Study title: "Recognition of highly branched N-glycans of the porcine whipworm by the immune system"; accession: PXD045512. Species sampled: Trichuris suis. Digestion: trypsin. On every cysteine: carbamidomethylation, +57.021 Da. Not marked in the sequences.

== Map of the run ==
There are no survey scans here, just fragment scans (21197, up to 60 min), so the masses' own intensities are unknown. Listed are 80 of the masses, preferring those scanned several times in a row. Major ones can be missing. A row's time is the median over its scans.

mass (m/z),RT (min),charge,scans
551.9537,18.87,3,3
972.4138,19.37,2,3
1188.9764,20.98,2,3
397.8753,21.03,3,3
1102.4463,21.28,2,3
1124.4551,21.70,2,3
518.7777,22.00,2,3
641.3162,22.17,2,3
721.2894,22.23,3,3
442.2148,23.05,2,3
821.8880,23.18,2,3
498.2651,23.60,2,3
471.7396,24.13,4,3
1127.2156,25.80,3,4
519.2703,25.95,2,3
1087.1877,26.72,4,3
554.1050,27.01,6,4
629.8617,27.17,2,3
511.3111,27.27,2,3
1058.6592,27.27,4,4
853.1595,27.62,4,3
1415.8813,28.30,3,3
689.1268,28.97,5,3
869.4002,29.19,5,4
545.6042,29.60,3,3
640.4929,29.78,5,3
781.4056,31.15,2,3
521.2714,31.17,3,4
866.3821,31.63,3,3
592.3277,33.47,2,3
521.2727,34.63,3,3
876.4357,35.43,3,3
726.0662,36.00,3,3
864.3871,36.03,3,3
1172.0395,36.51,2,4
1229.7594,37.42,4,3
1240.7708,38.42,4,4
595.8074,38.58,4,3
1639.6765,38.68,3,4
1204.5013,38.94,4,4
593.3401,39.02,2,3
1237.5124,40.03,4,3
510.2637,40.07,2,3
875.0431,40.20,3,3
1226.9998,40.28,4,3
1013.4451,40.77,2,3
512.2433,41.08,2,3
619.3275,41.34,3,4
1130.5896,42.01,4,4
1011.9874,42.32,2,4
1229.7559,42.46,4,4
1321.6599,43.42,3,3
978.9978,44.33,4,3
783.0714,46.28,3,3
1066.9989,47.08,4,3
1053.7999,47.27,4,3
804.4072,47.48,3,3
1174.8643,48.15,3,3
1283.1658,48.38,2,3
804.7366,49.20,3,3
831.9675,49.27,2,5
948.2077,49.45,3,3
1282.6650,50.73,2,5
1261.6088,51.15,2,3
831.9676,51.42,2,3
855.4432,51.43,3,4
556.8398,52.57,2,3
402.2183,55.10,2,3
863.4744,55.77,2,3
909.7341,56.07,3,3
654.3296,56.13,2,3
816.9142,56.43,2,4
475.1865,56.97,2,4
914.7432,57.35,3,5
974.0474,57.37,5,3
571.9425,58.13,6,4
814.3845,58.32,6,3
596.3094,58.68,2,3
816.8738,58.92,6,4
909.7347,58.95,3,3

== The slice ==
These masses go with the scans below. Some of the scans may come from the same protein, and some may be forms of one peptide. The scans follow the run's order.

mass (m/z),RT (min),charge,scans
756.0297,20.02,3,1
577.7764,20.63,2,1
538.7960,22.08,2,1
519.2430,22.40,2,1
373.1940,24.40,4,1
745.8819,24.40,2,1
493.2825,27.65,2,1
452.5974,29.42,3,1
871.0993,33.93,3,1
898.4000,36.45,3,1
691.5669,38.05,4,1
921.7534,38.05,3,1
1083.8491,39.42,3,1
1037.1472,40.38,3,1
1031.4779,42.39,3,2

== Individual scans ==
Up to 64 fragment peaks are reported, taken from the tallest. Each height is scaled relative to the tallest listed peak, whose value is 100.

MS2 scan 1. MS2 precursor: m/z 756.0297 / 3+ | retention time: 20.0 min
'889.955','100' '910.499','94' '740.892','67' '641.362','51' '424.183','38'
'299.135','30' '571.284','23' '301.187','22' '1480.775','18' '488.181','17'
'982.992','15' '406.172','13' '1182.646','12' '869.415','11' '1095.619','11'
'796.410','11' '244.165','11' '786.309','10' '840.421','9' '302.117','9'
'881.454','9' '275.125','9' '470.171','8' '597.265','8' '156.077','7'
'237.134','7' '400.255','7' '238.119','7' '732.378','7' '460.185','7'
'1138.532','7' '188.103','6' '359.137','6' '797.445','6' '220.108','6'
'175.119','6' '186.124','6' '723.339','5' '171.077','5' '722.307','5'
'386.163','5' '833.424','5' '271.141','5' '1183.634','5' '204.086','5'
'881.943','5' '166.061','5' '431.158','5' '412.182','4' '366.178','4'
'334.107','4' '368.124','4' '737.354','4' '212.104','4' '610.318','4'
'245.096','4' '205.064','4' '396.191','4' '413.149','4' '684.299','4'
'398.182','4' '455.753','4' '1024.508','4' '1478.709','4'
Peak labels: [(244.165, "y2 +PK"), (301.187, "y3 +G"), (400.255, "y4 +V"), (641.362, "y7 +P[+15.9949]GA"), (797.445, "y9 +GV"), (910.499, "y10 +P[+15.9949]"), (455.753, "y10++"), (1095.619, "y12 +GK"), (1182.646, "y13 +S"), (1480.775, "y16 +P[+15.9949]GQ"), (740.892, "y16++"), (833.424, "y18++ +GQ"), (889.955, "y19++ +P[+15.9949]"), (982.992, "y21++ +GE"), (302.117, "b3 +GPM[+15.9949]"), (359.137, "b4 +G"), (488.181, "b5 +E"), (786.309, "b8 +P[+15.9949]GQ"), (732.378, "y16-NH3++"), (796.410, "y17-NH3++"), (238.119, "b3-CH4SO"), (424.183, "b5-CH4SO"), (470.171, "b5-H2O"), (722.307, "b8-CH4SO"), (460.185, "a5"), (171.077, "internal P[+15.9949]G"), (186.124, "internal GK"), (205.064, "internal M[+15.9949]G"), (245.096, "internal PM[+15.9949]"), (299.135, "internal P[+15.9949]GQ"), (334.107, "internal M[+15.9949]GE"), (412.182, "internal P[+15.9949]GQP[+15.9949]"), (431.158, "internal PM[+15.9949]GE"), (571.284, "internal P[+15.9949]GQSGK"), (597.265, "internal P[+15.9949]GQP[+15.9949]GQ")]
Likeliest peptide: GPM[+15.9949]GEP[+15.9949]GQP[+15.9949]GQSGKP[+15.9949]GVP[+15.9949]GAVGPK
Match confidence: uncertain
Could also be: GP[+15.9949]MGEP[+15.9949]GQP[+15.9949]GQSGKP[+15.9949]GVP[+15.9949]GAVGPK (outside chance)
The site of the modification is ambiguous.
From: Collagen triple helix repeat protein (M514_09583, A0A085N430), if the peptide is right

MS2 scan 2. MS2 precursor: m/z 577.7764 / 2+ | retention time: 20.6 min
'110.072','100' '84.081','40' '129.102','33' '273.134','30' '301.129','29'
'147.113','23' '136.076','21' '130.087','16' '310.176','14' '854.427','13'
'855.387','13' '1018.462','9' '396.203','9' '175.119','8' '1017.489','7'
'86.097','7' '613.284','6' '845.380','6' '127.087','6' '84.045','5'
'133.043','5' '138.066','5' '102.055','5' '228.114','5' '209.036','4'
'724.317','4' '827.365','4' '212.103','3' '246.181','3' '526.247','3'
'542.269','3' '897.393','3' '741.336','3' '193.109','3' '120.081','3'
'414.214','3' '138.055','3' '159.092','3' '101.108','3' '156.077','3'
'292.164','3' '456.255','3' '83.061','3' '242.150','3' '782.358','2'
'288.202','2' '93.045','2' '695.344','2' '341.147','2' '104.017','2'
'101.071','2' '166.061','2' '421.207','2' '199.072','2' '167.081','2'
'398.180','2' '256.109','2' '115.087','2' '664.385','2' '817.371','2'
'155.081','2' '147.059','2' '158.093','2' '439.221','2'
Peak labels: [(147.113, "y1 +K"), (310.176, "y2 +Y"), (439.221, "y3 +E"), (526.247, "y4 +S"), (613.284, "y5 +S"), (741.336, "y6 +Q"), (854.427, "y7 +L"), (1017.489, "y8 +Y"), (301.129, "b2 +HY"), (414.214, "b3 +L"), (542.269, "b4 +Q"), (845.380, "b7 +SSE"), (129.102, "y1-H2O"), (130.087, "y1-NH3"), (292.164, "y2-H2O"), (421.207, "y3-H2O"), (724.317, "y6-NH3"), (396.203, "b3-H2O"), (827.365, "b7-H2O"), (273.134, "a2"), (242.150, "internal LQ"), (84.045, "immonium E-H2O"), (84.081, "immonium K-NH3"), (86.097, "immonium L/I"), (101.071, "immonium Q"), (101.108, "immonium K"), (102.055, "immonium E"), (110.072, "immonium H"), (136.076, "immonium Y")]
Likeliest peptide: HYLQSSEYK
Match confidence: secure
Could also be: -
From: Glutathione S-transferase (M513_02936, A0A085MG12)

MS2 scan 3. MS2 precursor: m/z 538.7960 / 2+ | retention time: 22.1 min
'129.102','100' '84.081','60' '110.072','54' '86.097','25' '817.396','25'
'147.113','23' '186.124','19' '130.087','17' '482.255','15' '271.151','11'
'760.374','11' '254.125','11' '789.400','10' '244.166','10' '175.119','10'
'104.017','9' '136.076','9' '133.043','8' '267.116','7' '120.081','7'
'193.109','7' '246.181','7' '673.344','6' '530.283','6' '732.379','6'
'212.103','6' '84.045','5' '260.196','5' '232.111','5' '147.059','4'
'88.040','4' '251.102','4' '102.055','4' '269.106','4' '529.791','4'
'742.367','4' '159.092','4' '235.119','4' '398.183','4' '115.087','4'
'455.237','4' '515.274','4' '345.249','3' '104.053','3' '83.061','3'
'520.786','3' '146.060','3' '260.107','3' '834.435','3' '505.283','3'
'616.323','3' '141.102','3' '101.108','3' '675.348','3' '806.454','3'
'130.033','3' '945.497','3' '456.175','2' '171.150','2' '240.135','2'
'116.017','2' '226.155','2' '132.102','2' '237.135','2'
Peak labels: [(132.102, "y1 +L"), (260.196, "y2 +K"), (806.454, "y8"), (271.151, "b2 +NR"), (515.274, "b4 +PF"), (616.323, "b5 +T"), (673.344, "b6 +G"), (760.374, "b7 +S"), (817.396, "b8 +G"), (945.497, "b9 +K"), (789.400, "y8-NH3"), (254.125, "b2-NH3"), (742.367, "b7-H2O"), (732.379, "a7"), (529.791, "p-H2O++"), (530.283, "p-NH3++"), (84.081, "immonium K-NH3"), (86.097, "immonium L/I"), (101.108, "immonium K"), (120.081, "immonium F")]
Likeliest peptide: NRPFTGSGKL
Match confidence: secure
Could also be: -
From: Glutathione S-transferase (M513_02936, A0A085MG12)

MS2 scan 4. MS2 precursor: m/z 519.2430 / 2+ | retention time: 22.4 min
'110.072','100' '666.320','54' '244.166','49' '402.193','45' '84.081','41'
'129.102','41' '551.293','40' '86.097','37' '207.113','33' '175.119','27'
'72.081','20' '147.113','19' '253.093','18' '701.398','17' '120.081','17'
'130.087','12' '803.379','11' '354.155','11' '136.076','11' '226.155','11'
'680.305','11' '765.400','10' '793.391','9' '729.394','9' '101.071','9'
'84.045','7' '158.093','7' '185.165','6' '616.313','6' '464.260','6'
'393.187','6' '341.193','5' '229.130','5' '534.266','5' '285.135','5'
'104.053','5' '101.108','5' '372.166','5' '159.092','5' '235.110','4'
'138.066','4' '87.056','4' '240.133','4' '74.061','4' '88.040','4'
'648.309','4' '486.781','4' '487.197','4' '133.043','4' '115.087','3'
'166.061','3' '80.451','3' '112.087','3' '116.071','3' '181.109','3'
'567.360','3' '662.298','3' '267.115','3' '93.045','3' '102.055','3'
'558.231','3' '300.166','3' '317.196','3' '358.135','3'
Peak labels: [(175.119, "y1 +R"), (317.196, "y3 +AA"), (464.260, "y4 +F"), (551.293, "y5 +S"), (666.320, "y6 +D"), (803.379, "y7 +H"), (402.193, "y7++"), (235.110, "b2 +SF"), (372.166, "b3 +H"), (487.197, "b4 +D"), (158.093, "y1-NH3"), (229.130, "y2-NH3"), (300.166, "y3-NH3"), (534.266, "y5-NH3"), (648.309, "y6-H2O"), (393.187, "y7-H2O++"), (354.155, "b3-H2O"), (207.113, "a2"), (253.093, "internal HD"), (285.135, "internal FH"), (88.040, "immonium D"), (110.072, "immonium H"), (112.087, "immonium R-NH3"), (120.081, "immonium F")]
Likeliest peptide: SFHDSFAAR
Match confidence: secure
Could also be: -
From: Glutathione S-transferase (M513_02936, A0A085MG12)

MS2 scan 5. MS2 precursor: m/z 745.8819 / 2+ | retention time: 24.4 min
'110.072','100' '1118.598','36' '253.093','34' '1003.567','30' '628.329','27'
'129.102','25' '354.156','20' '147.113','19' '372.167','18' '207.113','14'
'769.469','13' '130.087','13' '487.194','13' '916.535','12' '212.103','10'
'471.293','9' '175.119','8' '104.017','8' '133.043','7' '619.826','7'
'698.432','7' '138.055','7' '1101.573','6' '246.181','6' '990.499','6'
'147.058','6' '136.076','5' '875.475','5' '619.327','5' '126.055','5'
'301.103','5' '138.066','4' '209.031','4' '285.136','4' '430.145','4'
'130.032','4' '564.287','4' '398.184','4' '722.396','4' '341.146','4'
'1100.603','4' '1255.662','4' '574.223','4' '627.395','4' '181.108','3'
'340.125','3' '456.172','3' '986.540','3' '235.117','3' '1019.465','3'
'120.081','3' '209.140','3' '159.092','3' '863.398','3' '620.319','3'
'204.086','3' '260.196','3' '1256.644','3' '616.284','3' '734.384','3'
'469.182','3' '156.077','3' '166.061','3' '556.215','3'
Peak labels: [(147.113, "y1 +K"), (260.196, "y2 +L"), (471.293, "y4 +PN"), (627.395, "y5 +R"), (698.432, "y6 +A"), (769.469, "y7 +A"), (916.535, "y8 +F"), (1003.567, "y9 +S"), (1118.598, "y10 +D"), (1255.662, "y11 +H"), (628.329, "y11++"), (372.167, "b3 +SFH"), (487.194, "b4 +D"), (574.223, "b5 +S"), (1019.465, "b9"), (129.102, "y1-H2O"), (130.087, "y1-NH3"), (986.540, "y9-NH3"), (1101.573, "y10-NH3"), (619.327, "y11-H2O++"), (354.156, "b3-H2O"), (469.182, "b4-H2O"), (556.215, "b5-H2O"), (207.113, "a2"), (212.103, "internal PN"), (253.093, "internal HD"), (285.136, "internal FH"), (340.125, "internal HDS"), (110.072, "immonium H"), (120.081, "immonium F"), (619.826, "y11-H2O++ isotope")]
Likeliest peptide: SFHDSFAARPNLK isolated at M+1
Match confidence: secure
Could also be: -
From: Glutathione S-transferase (M513_02936, A0A085MG12)

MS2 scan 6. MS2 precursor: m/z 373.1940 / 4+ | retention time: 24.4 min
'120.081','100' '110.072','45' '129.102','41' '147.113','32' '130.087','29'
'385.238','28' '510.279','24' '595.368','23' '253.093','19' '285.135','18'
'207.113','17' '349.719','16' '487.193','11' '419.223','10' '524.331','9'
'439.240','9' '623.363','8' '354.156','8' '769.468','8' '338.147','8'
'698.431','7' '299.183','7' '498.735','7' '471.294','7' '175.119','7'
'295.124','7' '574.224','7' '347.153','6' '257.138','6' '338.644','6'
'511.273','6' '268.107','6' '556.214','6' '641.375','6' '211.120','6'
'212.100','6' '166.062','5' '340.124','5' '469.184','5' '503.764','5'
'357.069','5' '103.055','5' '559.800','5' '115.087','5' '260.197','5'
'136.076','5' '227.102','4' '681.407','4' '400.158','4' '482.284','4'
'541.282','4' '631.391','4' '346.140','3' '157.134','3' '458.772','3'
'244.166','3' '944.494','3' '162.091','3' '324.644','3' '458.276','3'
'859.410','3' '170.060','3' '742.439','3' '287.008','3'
Peak labels: [(147.113, "y1 +K"), (260.197, "y2 +L"), (471.294, "y4 +PN"), (698.431, "y6 +AR"), (349.719, "y6++"), (769.468, "y7 +A"), (385.238, "y7++"), (458.772, "y8++ +F"), (559.800, "y10++ +DS"), (419.223, "y11+++ +H"), (487.193, "b4"), (574.224, "b5 +S"), (129.102, "y1-H2O"), (130.087, "y1-NH3"), (681.407, "y6-NH3"), (354.156, "b3-H2O"), (469.184, "b4-H2O"), (556.214, "b5-H2O"), (207.113, "a2"), (253.093, "internal HD"), (257.138, "internal FH-CO"), (285.135, "internal FH"), (299.183, "internal AAR"), (340.124, "internal HDS"), (439.240, "internal ARPN"), (110.072, "immonium H"), (120.081, "immonium F")]
Likeliest peptide: SFHDSFAARPNLK
Match confidence: secure
Could also be: -
From: Glutathione S-transferase (M513_02936, A0A085MG12)

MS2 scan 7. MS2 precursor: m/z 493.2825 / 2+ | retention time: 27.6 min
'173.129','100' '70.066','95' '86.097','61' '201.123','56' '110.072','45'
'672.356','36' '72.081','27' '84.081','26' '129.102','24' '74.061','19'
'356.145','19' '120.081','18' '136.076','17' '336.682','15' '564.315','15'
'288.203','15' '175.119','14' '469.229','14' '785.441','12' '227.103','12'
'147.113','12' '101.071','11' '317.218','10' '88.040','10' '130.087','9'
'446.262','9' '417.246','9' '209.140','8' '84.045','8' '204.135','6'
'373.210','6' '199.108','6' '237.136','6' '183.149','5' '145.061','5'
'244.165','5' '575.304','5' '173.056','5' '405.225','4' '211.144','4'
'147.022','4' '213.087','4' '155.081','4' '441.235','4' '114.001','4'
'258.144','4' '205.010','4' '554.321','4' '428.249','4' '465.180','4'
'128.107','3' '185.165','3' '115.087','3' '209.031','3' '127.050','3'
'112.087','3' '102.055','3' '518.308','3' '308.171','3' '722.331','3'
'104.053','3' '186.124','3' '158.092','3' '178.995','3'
Peak labels: [(147.113, "y1 +K"), (204.135, "y2 +G"), (317.218, "y3 +L"), (446.262, "y4 +E"), (575.304, "y5 +E"), (672.356, "y6 +P"), (336.682, "y6++"), (785.441, "y7 +L"), (201.123, "b2 +TV"), (129.102, "y1-H2O"), (130.087, "y1-NH3"), (186.124, "y2-H2O"), (428.249, "y4-H2O"), (74.061, "a1"), (173.129, "a2"), (183.149, "internal LP-CO"), (199.108, "internal PE-CO"), (211.144, "internal LP"), (227.103, "internal PE"), (356.145, "internal PEE"), (469.229, "internal LPEE"), (70.066, "immonium P"), (72.081, "immonium V"), (84.045, "immonium E-H2O"), (84.081, "immonium K-NH3"), (86.097, "immonium L/I"), (102.055, "immonium E")]
Likeliest peptide: TVLPEELGK
Match confidence: secure
Could also be: -
From: Glutathione S-transferase (M513_02936, A0A085MG12)

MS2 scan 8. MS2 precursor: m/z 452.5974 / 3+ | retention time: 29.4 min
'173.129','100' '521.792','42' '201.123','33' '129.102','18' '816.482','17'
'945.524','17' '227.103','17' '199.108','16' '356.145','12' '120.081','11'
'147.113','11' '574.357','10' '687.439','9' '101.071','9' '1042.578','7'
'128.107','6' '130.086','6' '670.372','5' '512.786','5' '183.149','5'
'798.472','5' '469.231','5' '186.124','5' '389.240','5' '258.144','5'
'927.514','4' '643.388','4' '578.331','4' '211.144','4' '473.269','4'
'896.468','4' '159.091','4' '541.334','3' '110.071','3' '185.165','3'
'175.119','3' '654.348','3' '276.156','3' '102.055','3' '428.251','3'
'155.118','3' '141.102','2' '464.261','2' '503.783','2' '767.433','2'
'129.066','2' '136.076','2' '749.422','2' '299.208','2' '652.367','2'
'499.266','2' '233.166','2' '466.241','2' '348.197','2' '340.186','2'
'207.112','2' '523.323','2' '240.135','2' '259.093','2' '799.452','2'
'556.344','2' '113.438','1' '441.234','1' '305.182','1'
Compared with scan 7, the neutral mass is about 370.22 Da heavier. Recurring here: that scan's b2 and y1. Shifted by that mass: scan 7's y2 to 574.357 (y5 here), y3 to 687.439 (y6 here), y4 to 816.482 (y7 here), y5 to 945.524 (y8 here), y6 to 1042.578 (y9 here).
Peak labels: [(147.113, "y1 +K"), (276.156, "y2 +E"), (389.240, "y3 +L"), (574.357, "y5 +GK"), (687.439, "y6 +L"), (816.482, "y7 +E"), (945.524, "y8 +E"), (473.269, "y8++"), (1042.578, "y9 +P"), (521.792, "y9++"), (348.197, "y9+++"), (578.331, "y10++ +L"), (201.123, "b2 +TV"), (129.102, "y1-H2O"), (130.086, "y1-NH3"), (258.144, "y2-H2O"), (556.344, "y5-H2O"), (798.472, "y7-H2O"), (799.452, "y7-NH3"), (927.514, "y8-H2O"), (464.261, "y8-H2O++"), (512.786, "y9-H2O++"), (173.129, "a2"), (183.149, "internal LP-CO"), (186.124, "internal GK"), (199.108, "internal PE-CO"), (211.144, "internal LP"), (227.103, "internal PE"), (259.093, "internal EE"), (299.208, "internal LGK"), (340.186, "internal LPE"), (356.145, "internal PEE"), (428.251, "internal ELGK"), (469.231, "internal LPEE"), (654.348, "internal PEELGK"), (102.055, "immonium E")]
Likeliest peptide: TVLPEELGKLEK
Match confidence: secure
Could also be: -
From: Glutathione S-transferase (M513_02936, A0A085MG12)

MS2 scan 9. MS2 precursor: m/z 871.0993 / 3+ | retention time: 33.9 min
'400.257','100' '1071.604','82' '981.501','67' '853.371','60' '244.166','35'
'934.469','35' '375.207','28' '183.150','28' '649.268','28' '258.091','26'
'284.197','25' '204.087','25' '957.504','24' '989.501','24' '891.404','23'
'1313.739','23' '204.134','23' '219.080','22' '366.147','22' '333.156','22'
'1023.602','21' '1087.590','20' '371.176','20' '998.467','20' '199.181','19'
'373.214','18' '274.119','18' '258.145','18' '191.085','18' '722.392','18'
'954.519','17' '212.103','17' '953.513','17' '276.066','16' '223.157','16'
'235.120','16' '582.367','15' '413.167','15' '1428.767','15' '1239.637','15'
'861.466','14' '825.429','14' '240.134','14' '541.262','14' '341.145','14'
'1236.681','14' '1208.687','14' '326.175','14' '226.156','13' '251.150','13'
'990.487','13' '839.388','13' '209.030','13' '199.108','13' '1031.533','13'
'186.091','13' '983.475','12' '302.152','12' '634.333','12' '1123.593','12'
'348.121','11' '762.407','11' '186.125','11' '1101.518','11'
Peak labels: [(634.333, "y6"), (762.407, "y7 +Q"), (861.466, "y8 +V"), (1071.604, "y10 +PI"), (1313.739, "y13 +GGK"), (1428.767, "y14 +D"), (981.501, "y18++"), (1123.593, "y21++ +GQV"), (219.080, "b2 +M[+15.9949]A"), (366.147, "b3 +F"), (989.501, "b18++"), (302.152, "b3-CH4SO"), (191.085, "a2"), (333.156, "internal FGQ"), (371.176, "internal PCL"), (649.268, "internal PCLYD")]
Likeliest peptide: M[+15.9949]AFGQVPCLYDGGKPIVQSGAIMR
Match confidence: probable
Could also be: -
From: Glutathione S-transferase (M513_02936, A0A085MG12)

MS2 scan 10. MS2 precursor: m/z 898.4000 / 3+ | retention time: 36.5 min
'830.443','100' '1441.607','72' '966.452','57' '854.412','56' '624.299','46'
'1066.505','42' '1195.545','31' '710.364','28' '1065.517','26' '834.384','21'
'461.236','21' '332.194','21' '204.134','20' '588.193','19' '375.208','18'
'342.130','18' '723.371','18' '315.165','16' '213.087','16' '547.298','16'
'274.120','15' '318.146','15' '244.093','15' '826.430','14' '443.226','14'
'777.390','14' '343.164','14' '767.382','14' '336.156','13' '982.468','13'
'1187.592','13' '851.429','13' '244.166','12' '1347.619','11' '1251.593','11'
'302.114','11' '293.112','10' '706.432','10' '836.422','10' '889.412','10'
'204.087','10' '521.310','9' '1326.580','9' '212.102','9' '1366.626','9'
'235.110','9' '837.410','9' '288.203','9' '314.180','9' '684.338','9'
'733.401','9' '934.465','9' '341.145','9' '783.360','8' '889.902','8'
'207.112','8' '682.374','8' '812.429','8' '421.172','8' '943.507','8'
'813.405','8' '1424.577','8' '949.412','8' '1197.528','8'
Peak labels: [(204.134, "y2 +GK"), (332.194, "y3 +Q"), (461.236, "y4 +E"), (624.299, "y5 +Y"), (723.371, "y6 +V"), (851.429, "y7 +Q"), (966.452, "y8 +D"), (1065.517, "y9 +V"), (1251.593, "y10 +W"), (1366.626, "y11 +D"), (547.298, "b4"), (710.364, "b5 +Y"), (767.382, "b6 +G"), (854.412, "b7 +S"), (1066.505, "b9 +PD"), (1195.545, "b10 +E"), (1326.580, "b11 +M"), (1441.607, "b12 +D"), (315.165, "y3-NH3"), (443.226, "y4-H2O"), (1424.577, "b12-NH3"), (213.087, "internal PD"), (244.093, "internal DQ"), (274.120, "internal DW-CO"), (293.112, "internal YE"), (302.114, "internal DW"), (342.130, "internal PDE"), (343.164, "internal VDQ"), (421.172, "internal YEQ")]
Likeliest peptide: RYNLYGSPDEMDWVDQVYEQGK isolated at M+1
Match confidence: secure
Could also be: -
From: Glutathione S-transferase (M513_02936, A0A085MG12)

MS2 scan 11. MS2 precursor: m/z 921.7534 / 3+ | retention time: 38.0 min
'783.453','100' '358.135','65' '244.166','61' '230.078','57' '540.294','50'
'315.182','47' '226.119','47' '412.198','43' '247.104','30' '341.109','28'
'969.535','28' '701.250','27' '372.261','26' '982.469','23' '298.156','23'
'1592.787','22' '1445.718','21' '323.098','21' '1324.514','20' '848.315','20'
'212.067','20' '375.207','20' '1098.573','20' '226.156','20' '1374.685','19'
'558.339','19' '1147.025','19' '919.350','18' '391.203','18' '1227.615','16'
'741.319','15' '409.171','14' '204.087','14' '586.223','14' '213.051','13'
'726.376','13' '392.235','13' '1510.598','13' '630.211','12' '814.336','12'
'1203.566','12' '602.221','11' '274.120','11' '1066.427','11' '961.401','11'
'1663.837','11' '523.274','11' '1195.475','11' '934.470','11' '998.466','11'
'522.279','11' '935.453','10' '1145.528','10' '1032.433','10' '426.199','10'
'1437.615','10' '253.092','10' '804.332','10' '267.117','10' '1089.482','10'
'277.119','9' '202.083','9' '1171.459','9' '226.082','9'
Peak labels: [(244.166, "y2 +PK"), (372.261, "y3 +K"), (558.339, "y4 +W"), (783.453, "y6 +PQ"), (392.235, "y6++"), (969.535, "y7 +W"), (1098.573, "y8 +E"), (1227.615, "y9 +E"), (1374.685, "y10 +F"), (1445.718, "y11 +A"), (1592.787, "y12 +F"), (1663.837, "y13 +A"), (1147.025, "y18++"), (1203.566, "y19++ +I"), (230.078, "b2 +DN"), (358.135, "b3 +Q"), (1171.459, "b10"), (226.156, "y2-H2O"), (212.067, "b2-H2O"), (213.051, "b2-NH3"), (341.109, "b3-NH3"), (202.083, "a2"), (226.119, "internal PQ"), (253.092, "internal DH"), (277.119, "internal FE"), (315.182, "internal WK"), (412.198, "internal WPQ"), (540.294, "internal PQWK")]
Likeliest peptide: DNQIDFDDHAFAFEEWPQWKPK
Match confidence: secure
Could also be: -
From: Glutathione S-transferase (M513_02936, A0A085MG12)

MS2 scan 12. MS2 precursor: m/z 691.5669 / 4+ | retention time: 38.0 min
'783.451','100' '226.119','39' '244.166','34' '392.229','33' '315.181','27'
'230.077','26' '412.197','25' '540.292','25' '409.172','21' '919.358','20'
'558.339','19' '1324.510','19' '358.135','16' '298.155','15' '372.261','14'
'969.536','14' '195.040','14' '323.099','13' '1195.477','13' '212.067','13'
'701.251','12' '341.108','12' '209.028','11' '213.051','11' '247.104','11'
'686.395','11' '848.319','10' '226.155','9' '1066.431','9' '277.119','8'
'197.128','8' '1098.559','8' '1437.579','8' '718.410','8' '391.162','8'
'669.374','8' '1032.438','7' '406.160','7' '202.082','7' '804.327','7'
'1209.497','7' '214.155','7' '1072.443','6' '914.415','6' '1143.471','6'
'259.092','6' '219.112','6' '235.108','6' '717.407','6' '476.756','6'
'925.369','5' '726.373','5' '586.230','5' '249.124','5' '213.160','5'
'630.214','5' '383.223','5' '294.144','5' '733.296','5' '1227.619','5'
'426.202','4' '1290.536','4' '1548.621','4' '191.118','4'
Same neutral mass as scan 11, at another charge and at about the same time. Recurring here: that scan's y2, y3, y4, y6, y6++, y7, y8 and y9.
Peak labels: [(244.166, "y2 +PK"), (372.261, "y3 +K"), (558.339, "y4 +W"), (686.395, "y5 +Q"), (783.451, "y6 +P"), (392.229, "y6++"), (969.536, "y7 +W"), (1098.559, "y8 +E"), (1227.619, "y9 +E"), (230.077, "b2 +DN"), (358.135, "b3 +Q"), (586.230, "b10++"), (226.155, "y2-H2O"), (669.374, "y5-NH3"), (476.756, "y7-NH3++"), (212.067, "b2-H2O"), (213.051, "b2-NH3"), (341.108, "b3-NH3"), (202.082, "a2"), (191.118, "internal AF-CO"), (219.112, "internal AF"), (226.119, "internal PQ"), (249.124, "internal FE-CO"), (259.092, "internal EE"), (277.119, "internal FE"), (315.181, "internal WK"), (406.160, "internal FEE"), (412.197, "internal WPQ"), (540.292, "internal PQWK")]
Likeliest peptide: DNQIDFDDHAFAFEEWPQWKPK
Match confidence: secure
Could also be: -
From: Glutathione S-transferase (M513_02936, A0A085MG12)

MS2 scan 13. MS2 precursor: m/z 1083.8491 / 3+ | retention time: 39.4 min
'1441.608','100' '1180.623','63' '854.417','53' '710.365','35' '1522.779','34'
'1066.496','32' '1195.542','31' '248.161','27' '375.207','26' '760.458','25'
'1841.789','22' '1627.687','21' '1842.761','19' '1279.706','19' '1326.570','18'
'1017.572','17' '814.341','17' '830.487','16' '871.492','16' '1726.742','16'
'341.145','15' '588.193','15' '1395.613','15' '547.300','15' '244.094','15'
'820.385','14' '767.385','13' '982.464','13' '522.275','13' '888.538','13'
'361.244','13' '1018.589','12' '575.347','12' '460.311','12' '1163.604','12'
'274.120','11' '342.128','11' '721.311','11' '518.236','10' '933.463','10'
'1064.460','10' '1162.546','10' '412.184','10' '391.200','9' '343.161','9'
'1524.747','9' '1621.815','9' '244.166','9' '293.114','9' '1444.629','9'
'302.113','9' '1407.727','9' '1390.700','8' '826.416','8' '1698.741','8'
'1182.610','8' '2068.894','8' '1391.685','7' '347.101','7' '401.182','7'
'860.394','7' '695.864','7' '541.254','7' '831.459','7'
Peak labels: [(248.161, "y2 +TK"), (361.244, "y3 +L"), (460.311, "y4 +V"), (575.347, "y5 +D"), (760.458, "y7 +GK"), (1017.572, "y9 +EQ"), (1180.623, "y10 +Y"), (1279.706, "y11 +V"), (1407.727, "y12 +Q"), (1522.779, "y13 +D"), (1621.815, "y14 +V"), (547.300, "b4"), (710.365, "b5 +Y"), (767.385, "b6 +G"), (854.417, "b7 +S"), (1066.496, "b9 +PD"), (1195.542, "b10 +E"), (1326.570, "b11 +M"), (1441.608, "b12 +D"), (721.311, "b12++"), (1627.687, "b13 +W"), (814.341, "b13++"), (1726.742, "b14 +V"), (1841.789, "b15 +D"), (2068.894, "b17 +QV"), (1444.629, "b24++"), (871.492, "y8-NH3"), (1163.604, "y10-NH3"), (1390.700, "y12-NH3"), (695.864, "y12-NH3++"), (933.463, "b8-H2O"), (244.094, "internal DQ"), (274.120, "internal DW-CO"), (293.114, "internal YE"), (302.113, "internal DW"), (342.128, "internal PDE"), (343.161, "internal VDQ"), (391.200, "internal YNL"), (401.182, "internal DWV")]
Likeliest peptide: RYNLYGSPDEMDWVDQVYEQGKDVLTK isolated at M+1
Match confidence: secure
Could also be: -
From: Glutathione S-transferase (M513_02936, A0A085MG12)

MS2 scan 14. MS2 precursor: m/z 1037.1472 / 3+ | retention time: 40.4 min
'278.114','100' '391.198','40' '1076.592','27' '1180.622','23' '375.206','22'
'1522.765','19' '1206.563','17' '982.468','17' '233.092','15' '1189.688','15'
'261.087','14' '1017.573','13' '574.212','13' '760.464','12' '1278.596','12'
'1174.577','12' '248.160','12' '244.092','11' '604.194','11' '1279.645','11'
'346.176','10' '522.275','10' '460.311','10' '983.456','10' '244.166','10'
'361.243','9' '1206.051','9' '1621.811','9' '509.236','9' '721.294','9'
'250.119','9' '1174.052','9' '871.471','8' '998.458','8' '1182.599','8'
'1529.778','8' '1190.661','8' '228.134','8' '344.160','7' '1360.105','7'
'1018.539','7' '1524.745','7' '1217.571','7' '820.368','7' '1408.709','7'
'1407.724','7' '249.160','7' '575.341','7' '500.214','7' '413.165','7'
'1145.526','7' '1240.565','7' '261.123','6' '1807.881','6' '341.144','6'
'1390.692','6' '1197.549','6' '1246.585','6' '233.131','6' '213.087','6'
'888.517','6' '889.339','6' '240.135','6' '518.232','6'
Peak labels: [(248.160, "y2 +TK"), (361.243, "y3 +L"), (460.311, "y4 +V"), (575.341, "y5 +D"), (760.464, "y7 +GK"), (888.517, "y8 +Q"), (1017.573, "y9 +E"), (1180.622, "y10 +Y"), (1407.724, "y12 +QV"), (1522.765, "y13 +D"), (1621.811, "y14 +V"), (1206.051, "y20++"), (278.114, "b2 +YN"), (391.198, "b3 +L"), (871.471, "y8-NH3"), (1174.052, "y20-CH4SO++"), (1197.549, "y20-NH3++"), (1240.565, "y21-H2O++"), (261.087, "b2-NH3"), (250.119, "a2"), (213.087, "internal PD"), (228.134, "internal NL"), (244.092, "internal DQ"), (604.194, "internal PDEM[+15.9949]D")]
Likeliest peptide: YNLYGSPDEM[+15.9949]DWVDQVYEQGKDVLTK isolated at M+1
Match confidence: probable
Could also be: YNLYGSPDEM[+15.9949]DWVDQ[+0.9840]VYEQGKDVLTK (outside chance)
A deamidated peptide is hard to tell from a heavier isotope of the unmodified one.
From: Glutathione S-transferase (M513_02936, A0A085MG12)

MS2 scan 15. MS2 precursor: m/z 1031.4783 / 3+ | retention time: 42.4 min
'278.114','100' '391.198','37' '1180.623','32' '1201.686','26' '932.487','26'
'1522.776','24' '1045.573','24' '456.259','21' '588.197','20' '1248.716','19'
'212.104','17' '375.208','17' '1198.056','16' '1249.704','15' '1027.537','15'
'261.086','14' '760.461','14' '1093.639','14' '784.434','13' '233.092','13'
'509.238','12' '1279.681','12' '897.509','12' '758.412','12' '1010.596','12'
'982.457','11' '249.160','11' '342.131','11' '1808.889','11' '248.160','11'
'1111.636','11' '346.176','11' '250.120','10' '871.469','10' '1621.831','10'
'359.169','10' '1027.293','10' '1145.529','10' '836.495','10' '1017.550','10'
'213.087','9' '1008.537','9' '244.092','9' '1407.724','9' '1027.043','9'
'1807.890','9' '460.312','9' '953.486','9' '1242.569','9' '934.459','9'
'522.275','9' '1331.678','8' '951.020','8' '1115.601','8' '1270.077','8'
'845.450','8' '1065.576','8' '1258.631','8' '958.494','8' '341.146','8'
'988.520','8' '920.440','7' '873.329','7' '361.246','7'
Peak labels: [(248.160, "y2 +TK"), (361.246, "y3 +L"), (460.312, "y4 +V"), (760.461, "y7 +GKD"), (1017.550, "y9 +EQ"), (1180.623, "y10 +Y"), (1279.681, "y11 +V"), (1407.724, "y12 +Q"), (1522.776, "y13 +D"), (1621.831, "y14 +V"), (1807.890, "y15 +W"), (1198.056, "y20++"), (1270.077, "y22++ +GS"), (278.114, "b2 +YN"), (391.198, "b3 +L"), (261.086, "b2-NH3"), (250.120, "a2"), (342.131, "internal PDE"), (588.197, "internal PDEMD"), (1808.889, "y15 isotope")]
Likeliest peptide: YNLYGSPDEMDWVDQVYEQGKDVLTK
Match confidence: secure
Could also be: -
From: Glutathione S-transferase (M513_02936, A0A085MG12)

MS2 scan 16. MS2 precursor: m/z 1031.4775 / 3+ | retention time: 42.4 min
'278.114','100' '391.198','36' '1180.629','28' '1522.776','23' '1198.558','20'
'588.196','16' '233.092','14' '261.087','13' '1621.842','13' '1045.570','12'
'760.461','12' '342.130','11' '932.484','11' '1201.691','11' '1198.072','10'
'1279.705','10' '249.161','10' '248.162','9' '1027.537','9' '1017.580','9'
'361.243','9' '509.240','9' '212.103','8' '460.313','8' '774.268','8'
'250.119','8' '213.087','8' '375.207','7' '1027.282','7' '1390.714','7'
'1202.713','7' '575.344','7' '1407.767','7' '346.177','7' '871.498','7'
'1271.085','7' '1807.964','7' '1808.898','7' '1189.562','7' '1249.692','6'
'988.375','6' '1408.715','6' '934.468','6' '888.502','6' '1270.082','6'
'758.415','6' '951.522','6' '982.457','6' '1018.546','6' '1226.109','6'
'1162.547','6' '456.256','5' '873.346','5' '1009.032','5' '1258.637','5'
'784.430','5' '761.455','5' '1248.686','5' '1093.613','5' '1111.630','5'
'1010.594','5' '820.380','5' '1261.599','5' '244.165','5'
The same precursor as scan 15 and at about the same time. The peaks in common include that scan's y4, y7, y10, y11, y13, y14, y20++ and y22++.
Peak labels: [(248.162, "y2 +TK"), (361.243, "y3 +L"), (460.313, "y4 +V"), (575.344, "y5 +D"), (760.461, "y7 +GK"), (888.502, "y8 +Q"), (1180.629, "y10 +YE"), (1279.705, "y11 +V"), (1407.767, "y12 +Q"), (1522.776, "y13 +D"), (1621.842, "y14 +V"), (1198.072, "y20++"), (1270.082, "y22++ +GS"), (278.114, "b2 +YN"), (391.198, "b3 +L"), (871.498, "y8-NH3"), (1390.714, "y12-NH3"), (1189.562, "y20-NH3++"), (261.087, "b2-NH3"), (250.119, "a2"), (213.087, "internal PD"), (342.130, "internal PDE"), (588.196, "internal PDEMD")]
Likeliest peptide: YNLYGSPDEMDWVDQVYEQGKDVLTK
Match confidence: secure
Could also be: -
From: Glutathione S-transferase (M513_02936, A0A085MG12)

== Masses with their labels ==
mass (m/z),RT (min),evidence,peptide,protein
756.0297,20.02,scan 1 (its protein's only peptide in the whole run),GPM[+15.9949]GEP[+15.9949]GQP[+15.9949]GQSGKP[+15.9949]GVP[+15.9949]GAVGPK (uncertain),"Collagen triple helix repeat protein (A0A085N430), if the peptide is right (rests on one peptide)"
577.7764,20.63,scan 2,HYLQSSEYK,Glutathione S-transferase (A0A085MG12)
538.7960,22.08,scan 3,NRPFTGSGKL,Glutathione S-transferase (A0A085MG12)
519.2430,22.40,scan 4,SFHDSFAAR,Glutathione S-transferase (A0A085MG12)
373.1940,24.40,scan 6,SFHDSFAARPNLK,Glutathione S-transferase (A0A085MG12)
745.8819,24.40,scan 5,SFHDSFAARPNLK isolated at M+1,Glutathione S-transferase (A0A085MG12)
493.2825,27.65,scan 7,TVLPEELGK,Glutathione S-transferase (A0A085MG12)
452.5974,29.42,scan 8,TVLPEELGKLEK,Glutathione S-transferase (A0A085MG12)
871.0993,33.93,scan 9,M[+15.9949]AFGQVPCLYDGGKPIVQSGAIMR,Glutathione S-transferase (A0A085MG12)
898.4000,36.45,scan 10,RYNLYGSPDEMDWVDQVYEQGK isolated at M+1,Glutathione S-transferase (A0A085MG12)
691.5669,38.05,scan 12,DNQIDFDDHAFAFEEWPQWKPK,Glutathione S-transferase (A0A085MG12)
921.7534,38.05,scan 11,DNQIDFDDHAFAFEEWPQWKPK,Glutathione S-transferase (A0A085MG12)
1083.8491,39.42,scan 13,RYNLYGSPDEMDWVDQVYEQGKDVLTK isolated at M+1,Glutathione S-transferase (A0A085MG12)
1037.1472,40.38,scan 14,YNLYGSPDEM[+15.9949]DWVDQVYEQGKDVLTK isolated at M+1,Glutathione S-transferase (A0A085MG12)
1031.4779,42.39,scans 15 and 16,YNLYGSPDEMDWVDQVYEQGKDVLTK,Glutathione S-transferase (A0A085MG12)

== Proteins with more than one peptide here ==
- Scans 2, 3, 4, 5, 6, 7, 8, 9, 10, 11, 12, 13, 14, 15 and 16: 11 peptides of Glutathione S-transferase (M513_02936, A0A085MG12). These scans cover residues 8-53, 58-84, 102-113 and 156-187 of its 187 residues.